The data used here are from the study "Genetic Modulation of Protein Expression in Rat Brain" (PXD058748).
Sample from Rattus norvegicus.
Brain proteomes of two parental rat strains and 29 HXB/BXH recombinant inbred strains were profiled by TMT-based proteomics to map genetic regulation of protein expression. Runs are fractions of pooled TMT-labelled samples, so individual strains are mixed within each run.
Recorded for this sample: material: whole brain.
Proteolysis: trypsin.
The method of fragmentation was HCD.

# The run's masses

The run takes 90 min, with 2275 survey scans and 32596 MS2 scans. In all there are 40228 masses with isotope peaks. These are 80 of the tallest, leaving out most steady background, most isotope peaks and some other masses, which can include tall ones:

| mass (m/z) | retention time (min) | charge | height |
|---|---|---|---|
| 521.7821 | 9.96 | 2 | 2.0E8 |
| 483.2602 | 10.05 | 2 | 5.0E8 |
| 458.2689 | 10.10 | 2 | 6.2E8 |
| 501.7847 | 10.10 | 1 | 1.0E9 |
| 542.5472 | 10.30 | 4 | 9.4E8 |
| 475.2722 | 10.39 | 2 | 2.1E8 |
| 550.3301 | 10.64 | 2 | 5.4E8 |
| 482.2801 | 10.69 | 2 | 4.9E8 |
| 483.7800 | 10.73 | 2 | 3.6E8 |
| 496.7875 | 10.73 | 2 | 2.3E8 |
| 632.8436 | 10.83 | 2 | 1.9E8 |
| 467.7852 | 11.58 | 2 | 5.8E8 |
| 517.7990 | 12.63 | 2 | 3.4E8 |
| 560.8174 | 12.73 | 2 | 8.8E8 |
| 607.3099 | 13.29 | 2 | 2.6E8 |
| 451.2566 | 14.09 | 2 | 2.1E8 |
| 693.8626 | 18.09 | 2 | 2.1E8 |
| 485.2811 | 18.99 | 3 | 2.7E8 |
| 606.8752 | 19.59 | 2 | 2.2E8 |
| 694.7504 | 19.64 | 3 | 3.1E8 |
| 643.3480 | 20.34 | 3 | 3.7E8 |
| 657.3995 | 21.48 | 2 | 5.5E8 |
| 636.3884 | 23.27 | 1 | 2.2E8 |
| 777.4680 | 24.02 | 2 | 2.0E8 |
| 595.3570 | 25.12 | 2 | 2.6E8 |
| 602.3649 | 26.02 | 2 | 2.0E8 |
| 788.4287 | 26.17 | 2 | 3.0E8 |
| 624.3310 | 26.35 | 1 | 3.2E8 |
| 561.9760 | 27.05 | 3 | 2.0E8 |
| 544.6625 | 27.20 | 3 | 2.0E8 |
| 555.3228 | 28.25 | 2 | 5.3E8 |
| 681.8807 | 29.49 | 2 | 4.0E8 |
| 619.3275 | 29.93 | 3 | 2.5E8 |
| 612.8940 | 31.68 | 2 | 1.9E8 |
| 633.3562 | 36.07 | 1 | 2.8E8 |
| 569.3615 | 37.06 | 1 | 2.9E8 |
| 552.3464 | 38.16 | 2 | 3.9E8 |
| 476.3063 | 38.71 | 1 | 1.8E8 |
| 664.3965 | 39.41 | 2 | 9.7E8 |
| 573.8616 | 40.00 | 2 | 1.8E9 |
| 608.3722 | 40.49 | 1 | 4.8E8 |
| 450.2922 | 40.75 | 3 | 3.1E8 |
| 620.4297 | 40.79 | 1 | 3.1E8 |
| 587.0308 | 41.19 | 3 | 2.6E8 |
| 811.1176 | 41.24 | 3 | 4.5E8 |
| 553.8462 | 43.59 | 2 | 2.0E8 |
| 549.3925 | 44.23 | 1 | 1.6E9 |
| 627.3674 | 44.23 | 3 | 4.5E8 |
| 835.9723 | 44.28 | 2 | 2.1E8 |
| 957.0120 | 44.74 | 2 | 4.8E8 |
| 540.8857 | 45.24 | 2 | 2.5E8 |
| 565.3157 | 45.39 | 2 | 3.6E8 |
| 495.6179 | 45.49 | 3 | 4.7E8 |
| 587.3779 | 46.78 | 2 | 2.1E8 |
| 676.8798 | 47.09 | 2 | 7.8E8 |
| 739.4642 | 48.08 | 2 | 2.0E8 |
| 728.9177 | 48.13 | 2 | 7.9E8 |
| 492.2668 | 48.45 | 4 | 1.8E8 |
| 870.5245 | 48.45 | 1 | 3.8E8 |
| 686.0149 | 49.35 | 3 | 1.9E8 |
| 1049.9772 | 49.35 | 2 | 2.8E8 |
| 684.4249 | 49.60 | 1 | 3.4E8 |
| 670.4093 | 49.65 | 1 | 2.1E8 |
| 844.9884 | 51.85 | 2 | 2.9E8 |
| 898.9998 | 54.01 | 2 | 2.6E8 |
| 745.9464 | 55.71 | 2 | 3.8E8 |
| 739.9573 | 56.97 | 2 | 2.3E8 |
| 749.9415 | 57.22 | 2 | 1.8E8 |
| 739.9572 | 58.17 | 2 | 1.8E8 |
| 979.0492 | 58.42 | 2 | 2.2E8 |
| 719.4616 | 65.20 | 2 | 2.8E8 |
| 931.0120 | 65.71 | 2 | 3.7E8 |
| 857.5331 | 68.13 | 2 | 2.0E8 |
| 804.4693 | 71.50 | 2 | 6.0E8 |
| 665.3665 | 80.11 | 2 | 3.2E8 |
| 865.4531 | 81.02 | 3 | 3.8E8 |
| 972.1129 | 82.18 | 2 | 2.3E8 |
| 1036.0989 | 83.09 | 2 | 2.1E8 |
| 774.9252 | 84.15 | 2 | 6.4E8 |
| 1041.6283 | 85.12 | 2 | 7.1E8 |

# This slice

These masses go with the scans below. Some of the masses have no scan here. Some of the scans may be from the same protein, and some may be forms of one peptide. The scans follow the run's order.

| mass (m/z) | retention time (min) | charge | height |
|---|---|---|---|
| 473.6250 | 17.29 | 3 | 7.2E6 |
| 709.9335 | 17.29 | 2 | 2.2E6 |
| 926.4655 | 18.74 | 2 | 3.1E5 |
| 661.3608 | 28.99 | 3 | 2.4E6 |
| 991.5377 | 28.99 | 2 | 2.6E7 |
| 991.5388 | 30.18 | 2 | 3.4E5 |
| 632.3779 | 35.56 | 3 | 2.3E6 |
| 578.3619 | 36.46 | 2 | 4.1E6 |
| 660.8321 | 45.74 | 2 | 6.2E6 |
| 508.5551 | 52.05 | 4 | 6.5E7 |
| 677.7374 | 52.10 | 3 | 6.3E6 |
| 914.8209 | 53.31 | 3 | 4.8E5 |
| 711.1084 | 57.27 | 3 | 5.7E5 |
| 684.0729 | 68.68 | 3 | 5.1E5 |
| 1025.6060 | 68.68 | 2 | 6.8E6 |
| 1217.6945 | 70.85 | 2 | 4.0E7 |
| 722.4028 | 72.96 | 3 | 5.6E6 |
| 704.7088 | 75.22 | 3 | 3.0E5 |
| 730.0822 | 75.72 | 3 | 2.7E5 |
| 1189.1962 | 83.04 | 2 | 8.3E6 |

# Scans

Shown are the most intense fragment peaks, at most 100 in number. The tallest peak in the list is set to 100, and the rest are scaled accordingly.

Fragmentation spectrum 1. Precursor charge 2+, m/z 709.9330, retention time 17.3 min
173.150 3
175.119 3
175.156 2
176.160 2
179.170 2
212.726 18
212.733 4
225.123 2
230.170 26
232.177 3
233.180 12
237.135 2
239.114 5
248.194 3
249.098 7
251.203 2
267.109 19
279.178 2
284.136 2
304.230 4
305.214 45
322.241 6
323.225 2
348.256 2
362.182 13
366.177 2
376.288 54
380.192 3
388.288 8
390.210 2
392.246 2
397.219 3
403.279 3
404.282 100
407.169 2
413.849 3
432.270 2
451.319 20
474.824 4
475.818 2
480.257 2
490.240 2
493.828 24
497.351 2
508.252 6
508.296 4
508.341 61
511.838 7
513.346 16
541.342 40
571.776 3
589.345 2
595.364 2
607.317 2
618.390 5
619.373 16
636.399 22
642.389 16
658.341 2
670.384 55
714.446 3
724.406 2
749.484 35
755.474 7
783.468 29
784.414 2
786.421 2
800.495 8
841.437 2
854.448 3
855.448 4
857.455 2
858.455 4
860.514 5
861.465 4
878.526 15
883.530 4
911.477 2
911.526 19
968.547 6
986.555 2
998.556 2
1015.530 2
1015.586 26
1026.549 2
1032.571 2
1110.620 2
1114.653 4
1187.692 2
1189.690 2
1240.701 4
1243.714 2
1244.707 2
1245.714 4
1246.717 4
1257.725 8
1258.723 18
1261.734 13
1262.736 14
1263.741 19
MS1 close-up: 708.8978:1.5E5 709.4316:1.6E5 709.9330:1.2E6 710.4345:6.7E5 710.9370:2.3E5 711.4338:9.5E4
Ion assignments: 451.32 (y1 +K[+304.2071]) | 508.34 (y2 +G) | 636.40 (y3 +Q) | 749.48 (y4 +L) | 878.53 (y5 +E) | 1015.59 (y6 +H) | 508.30 (y6^2) | 404.28 (b1 +[+304.2071]-V) | 541.34 (b2 +H) | 670.38 (b3 +E) | 783.47 (b4 +L) | 911.53 (b5 +Q) | 968.55 (b6 +G) | 618.39 (y3-H2O) | 619.37 (y3-NH3) | 860.51 (y5-H2O) | 998.56 (y6-NH3) | 376.29 (a1) | 513.35 (a2) | 642.39 (a3) | 755.47 (a4) | 883.53 (a5) | 239.11 (int(HE-CO)) | 249.10 (int(HE-H2O)) | 267.11 (int(HE)) | 362.18 (int(HEL-H2O)) | 380.19 (int(HEL)) | 508.25 (int(HELQ)) | 305.21 (tag ion)
Candidate peptides:
* [+304.2071]-VHELQGK[+304.2071]: 99%
From: Elongator complex protein 1 (Elp1, Q8VHU4)

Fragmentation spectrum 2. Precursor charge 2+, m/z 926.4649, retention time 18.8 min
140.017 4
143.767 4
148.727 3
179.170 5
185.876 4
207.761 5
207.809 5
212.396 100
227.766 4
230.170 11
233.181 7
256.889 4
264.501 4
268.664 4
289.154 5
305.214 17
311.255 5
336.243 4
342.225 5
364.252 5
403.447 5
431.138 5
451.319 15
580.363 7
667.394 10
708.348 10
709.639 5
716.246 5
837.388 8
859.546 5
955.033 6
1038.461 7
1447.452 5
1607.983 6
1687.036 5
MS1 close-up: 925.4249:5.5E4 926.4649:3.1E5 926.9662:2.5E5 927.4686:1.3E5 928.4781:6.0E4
Ion assignments: 451.32 (y1 +K[+304.2071]) | 580.36 (y2 +E) | 667.39 (y3 +S) | 708.35 (b4) | 837.39 (b5 +E) | 1038.46 (b7 +SN) | 364.25 (a1) | 305.21 (tag ion)
Candidate peptides:
* [+304.2071]-SNSDESNFSEK[+304.2071]: 99%
From: B-cell lymphoma/leukemia 10 (Bcl10, Q9QYN5)

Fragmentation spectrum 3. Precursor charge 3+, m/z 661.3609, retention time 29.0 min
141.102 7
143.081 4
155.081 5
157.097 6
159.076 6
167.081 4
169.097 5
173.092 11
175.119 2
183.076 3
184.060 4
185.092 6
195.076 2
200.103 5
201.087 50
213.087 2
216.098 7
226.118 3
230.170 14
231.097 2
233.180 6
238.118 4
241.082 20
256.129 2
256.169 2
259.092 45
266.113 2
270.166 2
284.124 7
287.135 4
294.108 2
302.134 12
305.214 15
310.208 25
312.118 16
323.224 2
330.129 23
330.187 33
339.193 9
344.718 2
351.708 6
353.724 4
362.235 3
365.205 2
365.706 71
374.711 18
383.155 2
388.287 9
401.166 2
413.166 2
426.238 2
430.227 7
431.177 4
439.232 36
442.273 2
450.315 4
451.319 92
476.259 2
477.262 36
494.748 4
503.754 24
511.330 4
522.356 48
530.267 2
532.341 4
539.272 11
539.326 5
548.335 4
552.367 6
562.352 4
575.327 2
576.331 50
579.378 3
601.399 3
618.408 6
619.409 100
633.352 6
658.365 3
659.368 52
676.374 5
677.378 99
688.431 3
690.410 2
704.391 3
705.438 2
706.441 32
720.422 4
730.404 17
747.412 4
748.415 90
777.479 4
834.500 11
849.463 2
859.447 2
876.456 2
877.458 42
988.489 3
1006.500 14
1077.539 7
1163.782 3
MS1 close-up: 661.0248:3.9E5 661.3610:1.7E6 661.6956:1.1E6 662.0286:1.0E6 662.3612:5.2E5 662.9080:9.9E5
Ion assignments: 451.32 (y1 +K[+304.2071]) | 522.36 (y2 +A) | 619.41 (y3 +P) | 310.21 (y3^2) | 706.44 (y4 +S) | 353.72 (y4^2) | 777.48 (y5 +A) | 834.50 (y6 +G) | 362.24 (b1 +[+304.2071]-G) | 477.26 (b2 +D) | 576.33 (b3 +V) | 677.38 (b4 +T) | 748.42 (b5 +A) | 877.46 (b6 +E) | 1006.50 (b7 +E) | 1077.54 (b8 +A) | 601.40 (y3-H2O) | 688.43 (y4-H2O) | 344.72 (y4-H2O^2) | 659.37 (b4-H2O) | 730.40 (b5-H2O) | 859.45 (b6-H2O) | 988.49 (b7-H2O) | 548.34 (a3) | 720.42 (a5) | 849.46 (a6) | 141.10 (int(PA-CO)) | 143.08 (int(AA)) | 155.08 (int(TA-H2O)) | 157.10 (int(SP-CO)) | 159.08 (int(AS)) | 167.08 (int(SP-H2O)) | 169.10 (int(PA)) | 173.09 (int(TA)) | 183.08 (int(AE-H2O)) | 185.09 (int(SP)) | 200.10 (int(AAG)) | 201.09 (int(AE)) | 216.10 (int(GAS)) | 231.10 (int(EE-CO)) | 238.12 (int(ASP-H2O)) | 241.08 (int(EE-H2O)) | 256.13 (int(ASP)) | 259.09 (int(EE)) | 284.12 (int(TAE-H2O)) | 287.14 (int(AGAS)) | 302.13 (int(TAE)) | 312.12 (int(AEE-H2O)) | 330.13 (int(AEE)) | 401.17 (int(AEEA)) | 431.18 (int(TAEE)) | 305.21 (tag ion)
Candidate peptides:
* [+304.2071]-GDVTAEEAAGASPAK[+304.2071]: 99%
From: MARCKS-related protein (Marcksl1, Q9EPH2)

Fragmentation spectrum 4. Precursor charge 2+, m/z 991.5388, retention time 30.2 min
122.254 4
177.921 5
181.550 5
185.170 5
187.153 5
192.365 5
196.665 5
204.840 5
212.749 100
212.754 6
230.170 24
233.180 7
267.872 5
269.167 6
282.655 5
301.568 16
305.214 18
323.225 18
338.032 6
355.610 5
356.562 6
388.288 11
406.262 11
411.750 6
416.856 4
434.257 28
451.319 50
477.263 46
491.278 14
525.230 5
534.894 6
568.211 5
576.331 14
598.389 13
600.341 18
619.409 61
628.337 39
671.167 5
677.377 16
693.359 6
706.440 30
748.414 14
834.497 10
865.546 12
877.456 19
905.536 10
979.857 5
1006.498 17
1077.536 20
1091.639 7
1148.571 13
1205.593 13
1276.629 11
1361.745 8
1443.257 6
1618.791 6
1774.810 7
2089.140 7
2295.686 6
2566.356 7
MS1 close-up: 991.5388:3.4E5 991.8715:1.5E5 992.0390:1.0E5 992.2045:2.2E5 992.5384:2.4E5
Same neutral mass as scan 3, in a different charge state. Recurring here: scan 3's b5, b6, b7, b8, y1, y3, y4 and y6.
Ion assignments: 451.32 (y1 +K[+304.2071]) | 619.41 (y3 +PA) | 706.44 (y4 +S) | 834.50 (y6 +GA) | 905.54 (y7 +A) | 477.26 (b2 +[+304.2071]-GD) | 576.33 (b3 +V) | 677.38 (b4 +T) | 748.41 (b5 +A) | 877.46 (b6 +E) | 1006.50 (b7 +E) | 1077.54 (b8 +A) | 1148.57 (b9 +A) | 1205.59 (b10 +G) | 1276.63 (b11 +A) | 305.21 (tag ion)
Candidate peptides:
* [+304.2071]-GDVTAEEAAGASPAK[+304.2071]: 99%
From: MARCKS-related protein (Marcksl1, Q9EPH2)

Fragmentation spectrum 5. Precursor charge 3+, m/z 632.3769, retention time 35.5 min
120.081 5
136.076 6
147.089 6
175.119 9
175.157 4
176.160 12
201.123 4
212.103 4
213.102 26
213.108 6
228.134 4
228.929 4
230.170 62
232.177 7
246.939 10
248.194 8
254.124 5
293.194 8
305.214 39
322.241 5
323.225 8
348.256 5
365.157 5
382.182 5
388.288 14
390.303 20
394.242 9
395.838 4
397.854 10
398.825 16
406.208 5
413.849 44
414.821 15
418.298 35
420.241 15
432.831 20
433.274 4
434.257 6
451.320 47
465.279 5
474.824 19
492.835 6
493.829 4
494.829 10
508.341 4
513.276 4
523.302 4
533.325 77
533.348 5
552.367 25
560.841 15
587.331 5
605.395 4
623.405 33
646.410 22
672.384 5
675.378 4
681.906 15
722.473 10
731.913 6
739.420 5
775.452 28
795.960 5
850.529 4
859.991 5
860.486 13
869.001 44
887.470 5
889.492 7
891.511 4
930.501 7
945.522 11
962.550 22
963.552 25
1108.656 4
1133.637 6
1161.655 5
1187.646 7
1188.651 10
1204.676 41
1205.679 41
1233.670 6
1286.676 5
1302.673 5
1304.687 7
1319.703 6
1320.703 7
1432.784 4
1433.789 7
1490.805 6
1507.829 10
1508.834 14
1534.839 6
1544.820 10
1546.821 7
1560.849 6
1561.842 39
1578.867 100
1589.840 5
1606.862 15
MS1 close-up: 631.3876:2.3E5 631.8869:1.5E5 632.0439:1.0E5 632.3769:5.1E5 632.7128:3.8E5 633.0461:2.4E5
Ion assignments: 451.32 (y1 +K[+304.2071]) | 552.37 (y2 +T) | 623.41 (y3 +A) | 722.47 (y4 +V) | 850.53 (y5 +Q) | 560.84 (y7^2 +NR) | 681.91 (y9^2 +LE) | 739.42 (y10^2 +D) | 418.30 (b1 +[+304.2071]-I) | 533.33 (b2 +D) | 646.41 (b3 +L) | 775.45 (b4 +E) | 889.49 (b5 +N) | 523.30 (b6^2 +R) | 587.33 (b7^2 +Q) | 672.38 (b9^2 +VA) | 605.40 (y3-H2O) | 390.30 (a1) | 513.28 (int(LENR)) | 305.21 (tag ion)
Candidate peptides:
* [+304.2071]-IDLENRQVATK[+304.2071]: 99%
From: Ras-related protein Rab-7a (Rab7a, P09527)

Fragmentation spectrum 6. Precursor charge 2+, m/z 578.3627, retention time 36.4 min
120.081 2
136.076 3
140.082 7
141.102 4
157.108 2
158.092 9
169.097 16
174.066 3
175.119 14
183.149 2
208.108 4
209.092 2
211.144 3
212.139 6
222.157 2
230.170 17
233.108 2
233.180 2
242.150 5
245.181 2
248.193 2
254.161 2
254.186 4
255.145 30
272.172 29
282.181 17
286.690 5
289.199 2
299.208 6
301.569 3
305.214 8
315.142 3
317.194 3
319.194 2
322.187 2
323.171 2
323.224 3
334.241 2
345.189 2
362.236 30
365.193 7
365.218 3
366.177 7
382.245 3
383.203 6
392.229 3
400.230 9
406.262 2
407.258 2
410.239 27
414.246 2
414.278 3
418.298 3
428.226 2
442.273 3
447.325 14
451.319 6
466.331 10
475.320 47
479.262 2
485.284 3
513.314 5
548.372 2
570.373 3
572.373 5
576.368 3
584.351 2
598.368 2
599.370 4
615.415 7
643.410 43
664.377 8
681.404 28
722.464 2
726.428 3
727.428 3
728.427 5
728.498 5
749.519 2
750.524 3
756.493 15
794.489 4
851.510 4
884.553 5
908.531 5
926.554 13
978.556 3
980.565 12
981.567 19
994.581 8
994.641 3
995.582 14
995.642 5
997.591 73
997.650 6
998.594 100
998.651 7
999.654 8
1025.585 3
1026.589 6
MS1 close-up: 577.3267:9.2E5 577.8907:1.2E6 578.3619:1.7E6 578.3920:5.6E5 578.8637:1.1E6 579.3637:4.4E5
Ion assignments: 175.12 (y1 +R) | 272.17 (y2 +P) | 400.23 (y3 +Q) | 513.31 (y4 +I) | 584.35 (y5 +A) | 681.40 (y6 +P) | 794.49 (y7 +L) | 362.24 (b1 +[+304.2071]-G) | 475.32 (b2 +L) | 572.37 (b3 +P) | 643.41 (b4 +A) | 756.49 (b5 +I) | 884.55 (b6 +Q) | 157.11 (y1-H2O) | 158.09 (y1-NH3) | 254.16 (y2-H2O) | 255.15 (y2-NH3) | 383.20 (y3-NH3) | 664.38 (y6-NH3) | 334.24 (a1) | 447.33 (a2) | 615.42 (a4) | 728.50 (a5) | 282.18 (int(LPA)) | 410.24 (int(PAIQ)) | 305.21 (tag ion)
Candidate peptides:
* [+304.2071]-GLPAIQPR: 99%
From: Pyridoxal phosphate homeostasis protein (Plpbp, A0ABK0LN13)

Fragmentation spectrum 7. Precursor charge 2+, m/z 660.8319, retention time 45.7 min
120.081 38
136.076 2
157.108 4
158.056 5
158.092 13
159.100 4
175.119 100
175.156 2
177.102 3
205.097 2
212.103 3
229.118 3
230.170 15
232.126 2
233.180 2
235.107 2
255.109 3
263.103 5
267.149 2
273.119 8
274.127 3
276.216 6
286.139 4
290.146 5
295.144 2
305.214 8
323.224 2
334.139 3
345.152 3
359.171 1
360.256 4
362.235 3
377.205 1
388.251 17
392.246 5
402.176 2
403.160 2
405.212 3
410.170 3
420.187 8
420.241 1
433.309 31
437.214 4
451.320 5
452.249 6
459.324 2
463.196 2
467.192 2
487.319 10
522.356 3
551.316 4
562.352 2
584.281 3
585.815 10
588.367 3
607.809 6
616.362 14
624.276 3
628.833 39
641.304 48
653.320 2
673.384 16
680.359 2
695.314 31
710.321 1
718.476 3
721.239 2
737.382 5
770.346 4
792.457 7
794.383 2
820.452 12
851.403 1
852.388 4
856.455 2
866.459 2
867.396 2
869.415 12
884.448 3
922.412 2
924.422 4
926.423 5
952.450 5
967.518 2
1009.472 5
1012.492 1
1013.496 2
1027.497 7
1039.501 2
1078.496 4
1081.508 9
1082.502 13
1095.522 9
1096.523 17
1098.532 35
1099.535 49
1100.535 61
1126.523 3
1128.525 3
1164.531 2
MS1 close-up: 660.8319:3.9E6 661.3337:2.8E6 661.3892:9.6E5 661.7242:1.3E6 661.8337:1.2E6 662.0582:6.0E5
Ion assignments: 175.12 (y1 +R) | 290.15 (y2 +D) | 437.21 (y3 +F) | 584.28 (y4 +F) | 641.30 (y5 +G) | 770.35 (y6 +E) | 869.42 (y7 +V) | 452.25 (b1 +[+304.2071]-M[+15.9949]) | 551.32 (b2 +V) | 680.36 (b3 +E) | 737.38 (b4 +G) | 884.45 (b5 +F) | 157.11 (y1-H2O) | 158.09 (y1-NH3) | 273.12 (y2-NH3) | 420.19 (y3-NH3) | 624.28 (y5-NH3) | 851.40 (y7-H2O) | 852.39 (y7-NH3) | 487.32 (b2-CH4SO) | 616.36 (b3-CH4SO) | 673.38 (b4-CH4SO) | 820.45 (b5-CH4SO) | 967.52 (b6-CH4SO) | 1128.53 (b7-H2O) | 856.46 (a5) | 628.83 (p-CH4SO^2) | 286.14 (int(VEG)) | 334.14 (int(EGF)) | 410.17 (int(FFD)) | 467.19 (int(GFFD)) | 120.08 (imm. F) | 305.21 (tag ion)
Candidate peptides:
* [+304.2071]-M[+15.9949]VEGFFDR: 99%
From: Glutamate dehydrogenase 1, mitochondrial (Glud1, P10860)

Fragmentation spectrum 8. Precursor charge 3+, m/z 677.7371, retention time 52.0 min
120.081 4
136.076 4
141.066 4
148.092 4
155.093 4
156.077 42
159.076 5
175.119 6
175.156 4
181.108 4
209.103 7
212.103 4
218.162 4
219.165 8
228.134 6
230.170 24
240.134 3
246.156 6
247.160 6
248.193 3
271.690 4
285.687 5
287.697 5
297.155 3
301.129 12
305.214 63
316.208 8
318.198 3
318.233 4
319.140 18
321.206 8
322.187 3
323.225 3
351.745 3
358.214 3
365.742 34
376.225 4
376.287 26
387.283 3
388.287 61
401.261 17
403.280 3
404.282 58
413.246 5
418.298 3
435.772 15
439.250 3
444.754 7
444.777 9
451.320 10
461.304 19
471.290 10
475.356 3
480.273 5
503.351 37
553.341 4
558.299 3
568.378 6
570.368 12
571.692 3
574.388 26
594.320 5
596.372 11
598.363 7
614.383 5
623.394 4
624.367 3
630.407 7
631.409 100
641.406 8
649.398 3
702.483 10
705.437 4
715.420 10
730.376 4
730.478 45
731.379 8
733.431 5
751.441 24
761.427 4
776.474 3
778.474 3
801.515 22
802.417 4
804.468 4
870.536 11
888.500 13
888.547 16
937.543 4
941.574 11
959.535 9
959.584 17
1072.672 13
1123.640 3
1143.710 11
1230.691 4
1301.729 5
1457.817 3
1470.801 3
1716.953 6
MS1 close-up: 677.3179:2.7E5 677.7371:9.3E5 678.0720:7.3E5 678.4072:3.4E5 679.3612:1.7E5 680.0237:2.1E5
Ion assignments: 156.08 (y1 +H) | 319.14 (y2 +Y) | 751.44 (y3 +K[+304.2071]) | 376.23 (y3^2) | 888.50 (y4 +H) | 444.75 (y4^2) | 959.54 (y5 +A) | 480.27 (y5^2) | 1230.69 (y8 +SAL) | 1301.73 (y9 +A) | 1457.82 (y11 +GV) | 404.28 (b1 +[+304.2071]-V) | 503.35 (b2 +V) | 574.39 (b3 +A) | 631.41 (b4 +G) | 730.48 (b5 +V) | 801.52 (b6 +A) | 888.55 (b7 +S) | 959.58 (b8 +A) | 1072.67 (b9 +L) | 1143.71 (b10 +A) | 301.13 (y2-H2O) | 733.43 (y3-H2O) | 870.54 (b7-H2O) | 941.57 (b8-H2O) | 376.29 (a1) | 475.36 (a2) | 702.48 (a5) | 141.07 (int(AS-H2O)) | 159.08 (int(AS)) | 181.11 (int(AH-CO)) | 209.10 (int(AH)) | 228.13 (int(VAG)) | 322.19 (int(LAH)) | 568.38 (int(K[+304.2071]Y-CO)) | 570.37 (int(HK[+304.2071])) | 596.37 (int(K[+304.2071]Y)) | 641.41 (int(AHK[+304.2071])) | 804.47 (int(AHK[+304.2071]Y)) | 136.08 (imm. Y) | 305.21 (tag ion)
Candidate peptides:
* [+304.2071]-VVAGVASALAHK[+304.2071]YH: 99%
From: Hemoglobin subunit beta-1 (Hbb, P02091) (or a close relative)

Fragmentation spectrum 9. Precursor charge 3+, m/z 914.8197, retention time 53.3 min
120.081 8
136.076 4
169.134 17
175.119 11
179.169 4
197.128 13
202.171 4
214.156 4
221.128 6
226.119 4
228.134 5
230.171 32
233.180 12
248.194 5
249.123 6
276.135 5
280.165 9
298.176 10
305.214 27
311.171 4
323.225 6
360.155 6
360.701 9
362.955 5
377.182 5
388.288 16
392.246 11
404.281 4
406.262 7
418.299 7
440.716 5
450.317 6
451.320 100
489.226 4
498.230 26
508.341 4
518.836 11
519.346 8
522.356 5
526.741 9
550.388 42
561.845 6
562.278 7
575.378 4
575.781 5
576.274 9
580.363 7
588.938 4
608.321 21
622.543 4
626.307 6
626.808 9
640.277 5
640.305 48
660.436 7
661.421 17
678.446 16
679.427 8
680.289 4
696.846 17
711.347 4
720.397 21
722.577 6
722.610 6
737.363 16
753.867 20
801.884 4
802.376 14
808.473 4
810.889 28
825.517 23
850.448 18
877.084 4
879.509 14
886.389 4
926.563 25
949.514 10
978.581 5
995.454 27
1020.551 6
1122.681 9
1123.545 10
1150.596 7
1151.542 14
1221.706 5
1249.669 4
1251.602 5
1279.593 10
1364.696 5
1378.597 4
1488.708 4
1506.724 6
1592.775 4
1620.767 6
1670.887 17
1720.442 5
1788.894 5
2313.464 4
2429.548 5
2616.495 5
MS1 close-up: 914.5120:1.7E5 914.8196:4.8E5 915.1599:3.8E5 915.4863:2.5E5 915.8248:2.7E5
Ion assignments: 451.32 (y1 +K[+304.2071]) | 550.39 (y2 +V) | 678.45 (y3 +Q) | 825.52 (y4 +F) | 926.56 (y5 +T) | 1122.68 (y7 +PV) | 561.85 (y7^2) | 392.25 (b1 +[+304.2071]-S) | 720.40 (b4 +RGD) | 360.70 (b4^2) | 440.72 (b5^2 +C[+57.0215]) | 995.45 (b6 +D) | 498.23 (b6^2) | 526.74 (b7^2 +G) | 1151.54 (b8 +V) | 576.27 (b8^2) | 1279.59 (b9 +Q) | 640.31 (b9^2) | 696.85 (b10^2 +I) | 1506.72 (b11 +N) | 753.87 (b11^2) | 1620.77 (b12 +N) | 810.89 (b12^2) | 660.44 (y3-H2O) | 661.42 (y3-NH3) | 489.23 (b6-H2O^2) | 1488.71 (b11-H2O) | 801.88 (b12-H2O^2) | 802.38 (b12-NH3^2) | 1123.55 (a8) | 1251.60 (a9) | 1592.78 (a12) | 169.13 (int(PV-CO)) | 197.13 (int(PV)) | 221.13 (int(TF-CO)) | 228.13 (int(VQ)) | 249.12 (int(TF)) | 276.14 (int(FQ)) | 280.17 (int(PVT-H2O)) | 298.18 (int(PVT)) | 311.17 (int(NPV)) | 377.18 (int(TFQ)) | 120.08 (imm. F) | 305.21 (tag ion)
Candidate peptides:
* [+304.2071]-SRGDC[+57.0215]DGVQINNPVTFQVK[+304.2071]: 99%
From: Integrin beta (Itgb2, A0A9K3Y824)

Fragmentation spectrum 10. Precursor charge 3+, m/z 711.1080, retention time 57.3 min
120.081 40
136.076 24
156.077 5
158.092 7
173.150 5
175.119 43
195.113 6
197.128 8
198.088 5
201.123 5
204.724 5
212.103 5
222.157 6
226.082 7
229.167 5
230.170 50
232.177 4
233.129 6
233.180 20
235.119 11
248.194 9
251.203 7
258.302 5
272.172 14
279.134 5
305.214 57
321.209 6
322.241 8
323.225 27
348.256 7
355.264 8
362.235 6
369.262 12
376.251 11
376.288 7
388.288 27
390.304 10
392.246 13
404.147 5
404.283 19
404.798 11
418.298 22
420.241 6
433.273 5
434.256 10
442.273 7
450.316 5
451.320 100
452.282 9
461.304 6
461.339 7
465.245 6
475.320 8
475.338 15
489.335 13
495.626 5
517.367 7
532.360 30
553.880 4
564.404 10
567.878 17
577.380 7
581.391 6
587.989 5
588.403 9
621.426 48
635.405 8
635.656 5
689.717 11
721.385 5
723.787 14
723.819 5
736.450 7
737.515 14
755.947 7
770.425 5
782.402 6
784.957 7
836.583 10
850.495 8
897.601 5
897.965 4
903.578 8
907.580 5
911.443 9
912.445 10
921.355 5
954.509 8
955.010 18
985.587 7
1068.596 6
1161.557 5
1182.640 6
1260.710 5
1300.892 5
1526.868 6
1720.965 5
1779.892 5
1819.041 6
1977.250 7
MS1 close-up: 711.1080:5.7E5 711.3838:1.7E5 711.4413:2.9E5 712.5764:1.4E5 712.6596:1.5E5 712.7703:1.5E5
Ion assignments: 451.32 (y1 +K[+304.2071]) | 564.40 (y2 +L) | 621.43 (y3 +G) | 736.45 (y4 +D) | 850.50 (y5 +N) | 1068.60 (y7 +AF) | 1182.64 (y8 +N) | 737.52 (b1 +[+304.2071]-K[+304.2071]) | 369.26 (b1^2) | 836.58 (b2 +V) | 475.34 (b3^2 +I) | 532.36 (b4^2 +N) | 567.88 (b5^2 +A) | 755.95 (b8^2 +FND) | 120.08 (imm. F) | 305.21 (tag ion)
Candidate peptides:
* [+304.2071]-K[+304.2071]VINAFNDGLK[+304.2071]: 99%
From: Hemoglobin subunit beta-1 (Hbb, P02091) (or a close relative)

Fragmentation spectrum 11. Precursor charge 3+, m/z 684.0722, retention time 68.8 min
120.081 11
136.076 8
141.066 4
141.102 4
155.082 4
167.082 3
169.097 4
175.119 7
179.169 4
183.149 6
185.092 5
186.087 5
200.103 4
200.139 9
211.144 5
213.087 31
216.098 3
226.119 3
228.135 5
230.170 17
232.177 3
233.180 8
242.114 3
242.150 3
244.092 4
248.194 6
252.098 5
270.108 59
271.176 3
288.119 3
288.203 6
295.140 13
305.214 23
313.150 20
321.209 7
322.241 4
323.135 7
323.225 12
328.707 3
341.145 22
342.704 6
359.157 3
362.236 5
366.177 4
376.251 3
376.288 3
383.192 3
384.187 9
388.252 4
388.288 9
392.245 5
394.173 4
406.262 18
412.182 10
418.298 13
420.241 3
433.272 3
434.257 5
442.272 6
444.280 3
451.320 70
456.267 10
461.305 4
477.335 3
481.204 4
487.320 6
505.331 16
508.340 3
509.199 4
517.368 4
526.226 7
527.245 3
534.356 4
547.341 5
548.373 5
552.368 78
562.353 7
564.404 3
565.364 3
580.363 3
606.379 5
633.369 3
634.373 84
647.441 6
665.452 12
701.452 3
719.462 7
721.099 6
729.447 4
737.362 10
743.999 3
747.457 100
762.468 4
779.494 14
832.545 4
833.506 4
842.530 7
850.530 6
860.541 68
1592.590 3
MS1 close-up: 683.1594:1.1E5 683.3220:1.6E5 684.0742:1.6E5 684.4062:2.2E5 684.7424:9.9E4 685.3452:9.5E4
Ion assignments: 451.32 (y1 +K[+304.2071]) | 552.37 (y2 +T) | 665.45 (y3 +L) | 779.49 (y4 +N) | 850.53 (y5 +A) | 406.26 (b1 +[+304.2071]-T) | 505.33 (b2 +V) | 634.37 (b3 +E) | 747.46 (b4 +L) | 860.54 (b5 +L) | 534.36 (y2-H2O) | 647.44 (y3-H2O) | 762.47 (y4-NH3) | 833.51 (y5-NH3) | 487.32 (b2-H2O) | 729.45 (b4-H2O) | 842.53 (b5-H2O) | 477.34 (a2) | 606.38 (a3) | 719.46 (a4) | 832.55 (a5) | 183.15 (int(LP-CO)) | 185.09 (int(PD-CO)) | 186.09 (int(AN)) | 200.10 (int(GAA)) | 200.14 (int(NL-CO)) | 211.14 (int(LP)) | 213.09 (int(PD)) | 228.14 (int(NL)) | 244.09 (int(DGA)) | 270.11 (int(PDG)) | 341.15 (int(PDGA)) | 383.19 (int(LPDG)) | 412.18 (int(PDGAA)) | 526.23 (int(PDGAAN)) | 305.21 (tag ion)
Candidate peptides:
* [+304.2071]-TVELLPDGAANLTK[+304.2071]: 99%
From: Coiled-coil domain-containing protein 22 (Ccdc22, P86182)

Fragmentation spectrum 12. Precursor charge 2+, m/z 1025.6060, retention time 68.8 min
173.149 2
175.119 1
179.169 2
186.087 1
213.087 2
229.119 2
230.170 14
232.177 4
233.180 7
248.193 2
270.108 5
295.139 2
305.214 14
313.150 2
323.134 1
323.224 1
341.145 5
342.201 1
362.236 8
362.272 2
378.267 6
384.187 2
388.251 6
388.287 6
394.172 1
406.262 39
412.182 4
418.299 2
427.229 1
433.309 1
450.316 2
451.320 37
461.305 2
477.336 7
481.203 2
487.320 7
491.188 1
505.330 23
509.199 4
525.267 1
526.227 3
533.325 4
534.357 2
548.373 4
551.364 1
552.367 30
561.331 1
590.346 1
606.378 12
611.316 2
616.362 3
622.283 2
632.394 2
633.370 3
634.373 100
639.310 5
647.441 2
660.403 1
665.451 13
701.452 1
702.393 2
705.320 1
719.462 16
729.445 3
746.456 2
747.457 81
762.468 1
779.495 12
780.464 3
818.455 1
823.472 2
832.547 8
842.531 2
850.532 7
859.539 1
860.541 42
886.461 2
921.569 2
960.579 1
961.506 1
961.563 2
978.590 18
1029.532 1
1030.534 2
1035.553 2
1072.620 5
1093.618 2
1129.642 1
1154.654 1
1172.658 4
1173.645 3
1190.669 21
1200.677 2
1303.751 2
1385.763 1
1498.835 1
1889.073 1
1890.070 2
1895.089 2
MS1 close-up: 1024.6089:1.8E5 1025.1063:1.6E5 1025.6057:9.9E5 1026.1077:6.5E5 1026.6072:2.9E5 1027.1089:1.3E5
Same neutral mass as scan 11, at another charge and at about the same time. The peaks in common include that scan's b3, b4, b5, y1, y2, y3, y4 and y5.
Ion assignments: 451.32 (y1 +K[+304.2071]) | 552.37 (y2 +T) | 665.45 (y3 +L) | 779.50 (y4 +N) | 850.53 (y5 +A) | 921.57 (y6 +A) | 978.59 (y7 +G) | 1093.62 (y8 +D) | 1190.67 (y9 +P) | 1303.75 (y10 +L) | 406.26 (b1 +[+304.2071]-T) | 505.33 (b2 +V) | 634.37 (b3 +E) | 747.46 (b4 +L) | 860.54 (b5 +L) | 1072.62 (b7 +PD) | 1129.64 (b8 +G) | 1200.68 (b9 +A) | 1385.76 (b11 +AN) | 1498.84 (b12 +L) | 433.31 (y1-H2O) | 534.36 (y2-H2O) | 647.44 (y3-H2O) | 762.47 (y4-NH3) | 960.58 (y7-H2O) | 961.56 (y7-NH3) | 1172.66 (y9-H2O) | 1173.65 (y9-NH3) | 487.32 (b2-H2O) | 616.36 (b3-H2O) | 729.45 (b4-H2O) | 842.53 (b5-H2O) | 378.27 (a1) | 477.34 (a2) | 606.38 (a3) | 719.46 (a4) | 832.55 (a5) | 186.09 (int(AN)) | 213.09 (int(PD)) | 229.12 (int(VE)) | 270.11 (int(PDG)) | 341.15 (int(PDGA)) | 342.20 (int(VEL)) | 412.18 (int(PDGAA)) | 526.23 (int(PDGAAN)) | 305.21 (tag ion)
Candidate peptides:
* [+304.2071]-TVELLPDGAANLTK[+304.2071]: 99%
From: Coiled-coil domain-containing protein 22 (Ccdc22, P86182)

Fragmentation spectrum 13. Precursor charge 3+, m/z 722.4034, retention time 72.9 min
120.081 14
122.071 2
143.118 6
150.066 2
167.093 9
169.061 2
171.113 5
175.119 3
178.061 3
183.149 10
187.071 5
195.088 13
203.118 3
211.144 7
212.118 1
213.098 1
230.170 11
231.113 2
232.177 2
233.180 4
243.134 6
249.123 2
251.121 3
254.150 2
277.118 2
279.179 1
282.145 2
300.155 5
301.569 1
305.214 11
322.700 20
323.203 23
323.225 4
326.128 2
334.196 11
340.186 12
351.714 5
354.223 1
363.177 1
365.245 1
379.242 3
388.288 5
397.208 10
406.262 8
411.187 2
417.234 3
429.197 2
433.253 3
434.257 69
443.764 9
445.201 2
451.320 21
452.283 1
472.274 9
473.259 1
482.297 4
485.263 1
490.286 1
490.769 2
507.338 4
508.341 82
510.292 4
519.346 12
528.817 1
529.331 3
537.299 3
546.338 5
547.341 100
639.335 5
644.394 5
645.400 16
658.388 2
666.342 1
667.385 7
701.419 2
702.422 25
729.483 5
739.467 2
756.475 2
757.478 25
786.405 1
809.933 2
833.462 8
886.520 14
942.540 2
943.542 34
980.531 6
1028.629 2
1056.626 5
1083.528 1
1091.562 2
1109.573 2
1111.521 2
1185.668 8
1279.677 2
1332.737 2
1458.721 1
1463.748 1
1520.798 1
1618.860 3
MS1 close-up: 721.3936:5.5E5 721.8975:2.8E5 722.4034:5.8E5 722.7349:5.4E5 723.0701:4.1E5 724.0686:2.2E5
Ion assignments: 451.32 (y1 +K[+304.2071]) | 508.34 (y2 +G) | 645.40 (y3 +H) | 323.20 (y3^2) | 702.42 (y4 +G) | 351.71 (y4^2) | 833.46 (y5 +M) | 417.23 (y5^2) | 980.53 (y6 +F) | 490.77 (y6^2) | 1109.57 (y7 +E) | 1279.68 (y9 +GL) | 1618.86 (y12 +PIE) | 809.93 (y12^2) | 434.26 (b1 +[+304.2071]-E) | 547.34 (b2 +I) | 644.39 (b3 +P) | 757.48 (b4 +I) | 886.52 (b5 +E) | 943.54 (b6 +G) | 1056.63 (b7 +L) | 1185.67 (b8 +E) | 1332.74 (b9 +F) | 1520.80 (b11 +MG) | 1091.56 (y7-H2O) | 529.33 (b2-H2O) | 739.47 (b4-H2O) | 406.26 (a1) | 519.35 (a2) | 729.48 (a4) | 1028.63 (a7) | 143.12 (int(GL-CO)) | 167.09 (int(GH-CO)) | 169.06 (int(EG-H2O)) | 171.11 (int(GL)) | 183.15 (int(IP-CO)) | 187.07 (int(EG)) | 195.09 (int(GH)) | 211.14 (int(IP)) | 243.13 (int(IE)) | 249.12 (int(EF-CO)) | 277.12 (int(EF)) | 282.15 (int(IEG-H2O)) | 300.16 (int(IEG)) | 326.13 (int(MGH)) | 340.19 (int(PIE)) | 397.21 (int(PIEG)) | 429.20 (int(EGLE)) | 510.29 (int(PIEGL)) | 639.34 (int(PIEGLE)) | 120.08 (imm. F) | 305.21 (tag ion)
Candidate peptides:
* [+304.2071]-EIPIEGLEFMGHGK[+304.2071]: 99%
From: RCG21156 (Triap1, A6J1U8)

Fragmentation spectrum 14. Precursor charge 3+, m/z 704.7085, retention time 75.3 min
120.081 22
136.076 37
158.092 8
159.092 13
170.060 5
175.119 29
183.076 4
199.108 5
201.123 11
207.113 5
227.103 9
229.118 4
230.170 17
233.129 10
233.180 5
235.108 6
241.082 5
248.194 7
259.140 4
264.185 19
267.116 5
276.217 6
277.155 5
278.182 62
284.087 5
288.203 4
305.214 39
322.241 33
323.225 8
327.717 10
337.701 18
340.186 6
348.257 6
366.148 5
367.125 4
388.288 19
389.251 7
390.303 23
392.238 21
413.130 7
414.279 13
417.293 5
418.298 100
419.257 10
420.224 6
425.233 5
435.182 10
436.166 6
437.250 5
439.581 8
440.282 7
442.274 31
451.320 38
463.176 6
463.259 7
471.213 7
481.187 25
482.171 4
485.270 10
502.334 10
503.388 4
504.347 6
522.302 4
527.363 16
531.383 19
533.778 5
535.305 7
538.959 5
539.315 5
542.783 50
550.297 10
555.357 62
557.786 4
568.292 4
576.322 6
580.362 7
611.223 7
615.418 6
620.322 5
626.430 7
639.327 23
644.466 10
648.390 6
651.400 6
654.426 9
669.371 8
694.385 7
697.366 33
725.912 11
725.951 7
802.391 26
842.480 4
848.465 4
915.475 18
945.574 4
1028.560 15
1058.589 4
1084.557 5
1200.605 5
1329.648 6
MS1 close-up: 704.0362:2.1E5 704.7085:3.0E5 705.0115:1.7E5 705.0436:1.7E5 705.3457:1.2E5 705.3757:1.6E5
Ion assignments: 175.12 (y1 +R) | 437.25 (y3 +YV) | 568.29 (y4 +M) | 639.33 (y5 +A) | 802.39 (y6 +Y) | 915.48 (y7 +L) | 1028.56 (y8 +I) | 1200.61 (y10 +GD) | 1329.65 (y11 +E) | 418.30 (b1 +[+304.2071]-L) | 555.36 (b2 +H) | 278.18 (b2^2) | 654.43 (b3 +V) | 327.72 (b3^2) | 392.24 (b4^2 +E) | 485.27 (b6^2 +EG) | 1084.56 (b7 +D) | 542.78 (b7^2) | 158.09 (y1-NH3) | 420.22 (y3-NH3) | 533.78 (b7-H2O^2) | 390.30 (a1) | 527.36 (a2) | 626.43 (a3) | 201.12 (int(VE-CO)) | 207.11 (int(YA-CO)) | 229.12 (int(VE)) | 235.11 (int(YA)) | 277.16 (int(LY)) | 366.15 (int(YAM)) | 136.08 (imm. Y) | 305.21 (tag ion)
Candidate peptides:
* [+304.2071]-LHVEEGDILYAMYVR: 99%
From: Volume-regulated anion channel subunit LRRC8C (Lrrc8c, Q498T9)

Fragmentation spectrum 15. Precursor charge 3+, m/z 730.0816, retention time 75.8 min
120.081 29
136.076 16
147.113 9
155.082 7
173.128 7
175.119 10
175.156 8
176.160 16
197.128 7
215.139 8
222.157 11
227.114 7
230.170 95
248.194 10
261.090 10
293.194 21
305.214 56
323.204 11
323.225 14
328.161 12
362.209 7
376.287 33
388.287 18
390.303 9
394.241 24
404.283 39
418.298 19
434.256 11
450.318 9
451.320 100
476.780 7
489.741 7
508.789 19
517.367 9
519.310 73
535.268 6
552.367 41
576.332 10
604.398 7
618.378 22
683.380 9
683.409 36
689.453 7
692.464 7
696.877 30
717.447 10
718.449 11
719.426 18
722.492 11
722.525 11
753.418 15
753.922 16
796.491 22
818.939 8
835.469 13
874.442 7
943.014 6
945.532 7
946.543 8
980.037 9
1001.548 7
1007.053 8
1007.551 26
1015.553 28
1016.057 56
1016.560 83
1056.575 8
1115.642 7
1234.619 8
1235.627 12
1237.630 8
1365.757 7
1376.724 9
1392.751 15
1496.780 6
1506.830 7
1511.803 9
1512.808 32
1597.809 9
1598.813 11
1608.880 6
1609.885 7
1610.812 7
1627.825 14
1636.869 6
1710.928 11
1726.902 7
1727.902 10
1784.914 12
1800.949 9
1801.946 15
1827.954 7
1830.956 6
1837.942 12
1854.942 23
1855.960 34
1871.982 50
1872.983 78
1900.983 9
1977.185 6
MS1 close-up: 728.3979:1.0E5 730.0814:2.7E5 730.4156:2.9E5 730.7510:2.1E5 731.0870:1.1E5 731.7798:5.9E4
Ion assignments: 451.32 (y1 +K[+304.2071]) | 552.37 (y2 +T) | 683.41 (y3 +M) | 796.49 (y4 +I) | 1056.58 (y6 +ME) | 835.47 (y12^2) | 404.28 (b1 +[+304.2071]-V) | 519.31 (b2 +D) | 618.38 (b3 +V) | 719.43 (b4 +T) | 1392.75 (b10) | 696.88 (b10^2) | 753.42 (b11^2 +I) | 1636.87 (b12 +M) | 818.94 (b12^2) | 1365.76 (y9-NH3) | 683.38 (y9-NH3^2) | 945.53 (b6-NH3) | 1016.56 (b7-NH3) | 508.79 (b7-NH3^2) | 1115.64 (b8-NH3) | 376.29 (a1) | 1608.88 (a12) | 305.21 (tag ion) | 753.92 (b11^2+i) | 946.54 (b6-NH3+i) | 1609.89 (a12+i)
Candidate peptides:
* [+304.2071]-VDVTSRAVMEIMTK[+304.2071]: 99%
From: Endophilin-A1 (Sh3gl2, O35179)

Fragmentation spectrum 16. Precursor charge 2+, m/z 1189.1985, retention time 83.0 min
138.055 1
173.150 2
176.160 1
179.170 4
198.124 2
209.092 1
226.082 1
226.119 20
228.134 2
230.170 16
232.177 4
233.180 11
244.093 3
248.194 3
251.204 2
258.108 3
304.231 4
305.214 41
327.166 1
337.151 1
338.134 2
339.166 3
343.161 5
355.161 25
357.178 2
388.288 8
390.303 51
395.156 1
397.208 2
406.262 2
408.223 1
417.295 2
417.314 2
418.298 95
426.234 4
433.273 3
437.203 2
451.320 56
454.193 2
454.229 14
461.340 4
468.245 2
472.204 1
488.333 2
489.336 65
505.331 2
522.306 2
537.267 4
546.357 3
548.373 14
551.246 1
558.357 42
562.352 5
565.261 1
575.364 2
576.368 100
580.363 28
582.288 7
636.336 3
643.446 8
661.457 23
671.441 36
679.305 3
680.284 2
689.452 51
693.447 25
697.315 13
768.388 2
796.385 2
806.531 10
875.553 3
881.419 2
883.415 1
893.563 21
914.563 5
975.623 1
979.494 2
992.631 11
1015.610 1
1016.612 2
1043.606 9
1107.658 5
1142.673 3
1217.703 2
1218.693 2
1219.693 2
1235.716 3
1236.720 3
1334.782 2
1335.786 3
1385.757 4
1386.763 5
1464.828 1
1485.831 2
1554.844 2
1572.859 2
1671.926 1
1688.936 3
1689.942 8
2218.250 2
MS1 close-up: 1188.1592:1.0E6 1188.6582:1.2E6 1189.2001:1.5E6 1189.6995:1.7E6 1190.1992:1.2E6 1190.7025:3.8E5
Ion assignments: 451.32 (y1 +K[+304.2071]) | 580.36 (y2 +E) | 693.45 (y3 +L) | 806.53 (y4 +L) | 893.56 (y5 +S) | 992.63 (y6 +V) | 1107.66 (y7 +D) | 1235.72 (y8 +Q) | 1334.78 (y9 +V) | 1688.94 (y12 +PQE) | 418.30 (b1 +[+304.2071]-I) | 489.34 (b2 +A) | 576.37 (b3 +S) | 689.45 (b4 +L) | 914.56 (b6 +PQ) | 1043.61 (b7 +E) | 1142.67 (b8 +V) | 1385.76 (b10 +QD) | 562.35 (y2-H2O) | 875.55 (y5-H2O) | 1217.70 (y8-H2O) | 1218.69 (y8-NH3) | 1671.93 (y12-NH3) | 558.36 (b3-H2O) | 671.44 (b4-H2O) | 1554.84 (b12-NH3) | 390.30 (a1) | 461.34 (a2) | 548.37 (a3) | 661.46 (a4) | 1015.61 (a7) | 198.12 (int(PQ-CO)) | 226.12 (int(PQ)) | 228.13 (int(VQ)) | 244.09 (int(QD)) | 258.11 (int(QE)) | 337.15 (int(PQE-H2O)) | 339.17 (int(QEV-H2O)) | 343.16 (int(VQD)) | 355.16 (int(PQE)) | 357.18 (int(QEV)) | 426.23 (int(SLPQ)) | 454.23 (int(PQEV)) | 468.25 (int(LPQE)) | 472.20 (int(EVQD)) | 582.29 (int(PQEVQ)) | 697.32 (int(PQEVQD)) | 305.21 (tag ion) | 1016.61 (a7+i) | 1219.69 (y8-NH3+i) | 1236.72 (y8+i) | 1335.79 (y9+i) | 1386.76 (b10+i)
Candidate peptides:
* [+304.2071]-IASLPQEVQDVSLLEK[+304.2071]: 99%
From: Regulation of nuclear pre-mRNA domain-containing protein (Rprd1b, B5DEK0)

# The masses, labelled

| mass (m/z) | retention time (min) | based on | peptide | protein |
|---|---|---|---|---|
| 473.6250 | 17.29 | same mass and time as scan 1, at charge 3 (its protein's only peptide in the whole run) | [+304.2071]-VHELQGK[+304.2071] | Elp1 (rests on one peptide) |
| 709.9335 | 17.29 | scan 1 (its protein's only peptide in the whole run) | [+304.2071]-VHELQGK[+304.2071] | Elp1 (rests on one peptide) |
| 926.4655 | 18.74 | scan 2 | [+304.2071]-SNSDESNFSEK[+304.2071] | Bcl10 |
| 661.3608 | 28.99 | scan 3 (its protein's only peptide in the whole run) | [+304.2071]-GDVTAEEAAGASPAK[+304.2071] | Marcksl1 (rests on one peptide) |
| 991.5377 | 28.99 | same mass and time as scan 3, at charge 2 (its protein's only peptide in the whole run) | [+304.2071]-GDVTAEEAAGASPAK[+304.2071] | Marcksl1 (rests on one peptide) |
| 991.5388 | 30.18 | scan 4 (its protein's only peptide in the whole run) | [+304.2071]-GDVTAEEAAGASPAK[+304.2071] | Marcksl1 (rests on one peptide) |
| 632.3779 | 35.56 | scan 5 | [+304.2071]-IDLENRQVATK[+304.2071] | Rab7a |
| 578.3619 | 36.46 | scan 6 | [+304.2071]-GLPAIQPR | Plpbp |
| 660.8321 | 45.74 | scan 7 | [+304.2071]-M[+15.9949]VEGFFDR | Glud1 |
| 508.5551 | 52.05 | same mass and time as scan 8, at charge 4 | [+304.2071]-VVAGVASALAHK[+304.2071]YH | Hbb (or a close relative) |
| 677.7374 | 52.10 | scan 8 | [+304.2071]-VVAGVASALAHK[+304.2071]YH | Hbb (or a close relative) |
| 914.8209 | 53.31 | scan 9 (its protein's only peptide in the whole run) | [+304.2071]-SRGDC[+57.0215]DGVQINNPVTFQVK[+304.2071] | Itgb2 (rests on one peptide) |
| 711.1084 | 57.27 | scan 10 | [+304.2071]-K[+304.2071]VINAFNDGLK[+304.2071] | Hbb (or a close relative) |
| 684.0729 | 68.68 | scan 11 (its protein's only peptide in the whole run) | [+304.2071]-TVELLPDGAANLTK[+304.2071] | Ccdc22 (rests on one peptide) |
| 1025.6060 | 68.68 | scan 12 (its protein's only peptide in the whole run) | [+304.2071]-TVELLPDGAANLTK[+304.2071] | Ccdc22 (rests on one peptide) |
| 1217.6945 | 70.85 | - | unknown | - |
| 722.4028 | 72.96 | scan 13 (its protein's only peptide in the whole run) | [+304.2071]-EIPIEGLEFMGHGK[+304.2071] | Triap1 (rests on one peptide) |
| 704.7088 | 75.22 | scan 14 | [+304.2071]-LHVEEGDILYAMYVR | Lrrc8c |
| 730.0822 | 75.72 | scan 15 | [+304.2071]-VDVTSRAVMEIMTK[+304.2071] | Sh3gl2 |
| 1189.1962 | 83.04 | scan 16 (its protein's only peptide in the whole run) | [+304.2071]-IASLPQEVQDVSLLEK[+304.2071] | Rprd1b (rests on one peptide) |

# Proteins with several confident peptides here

- Scans 8 and 10: 2 peptides of Hemoglobin subunit beta-1 (Hbb, P02091). These scans cover residues 67-77 and 134-147 of its 147 residues. Each could also come from a close relative.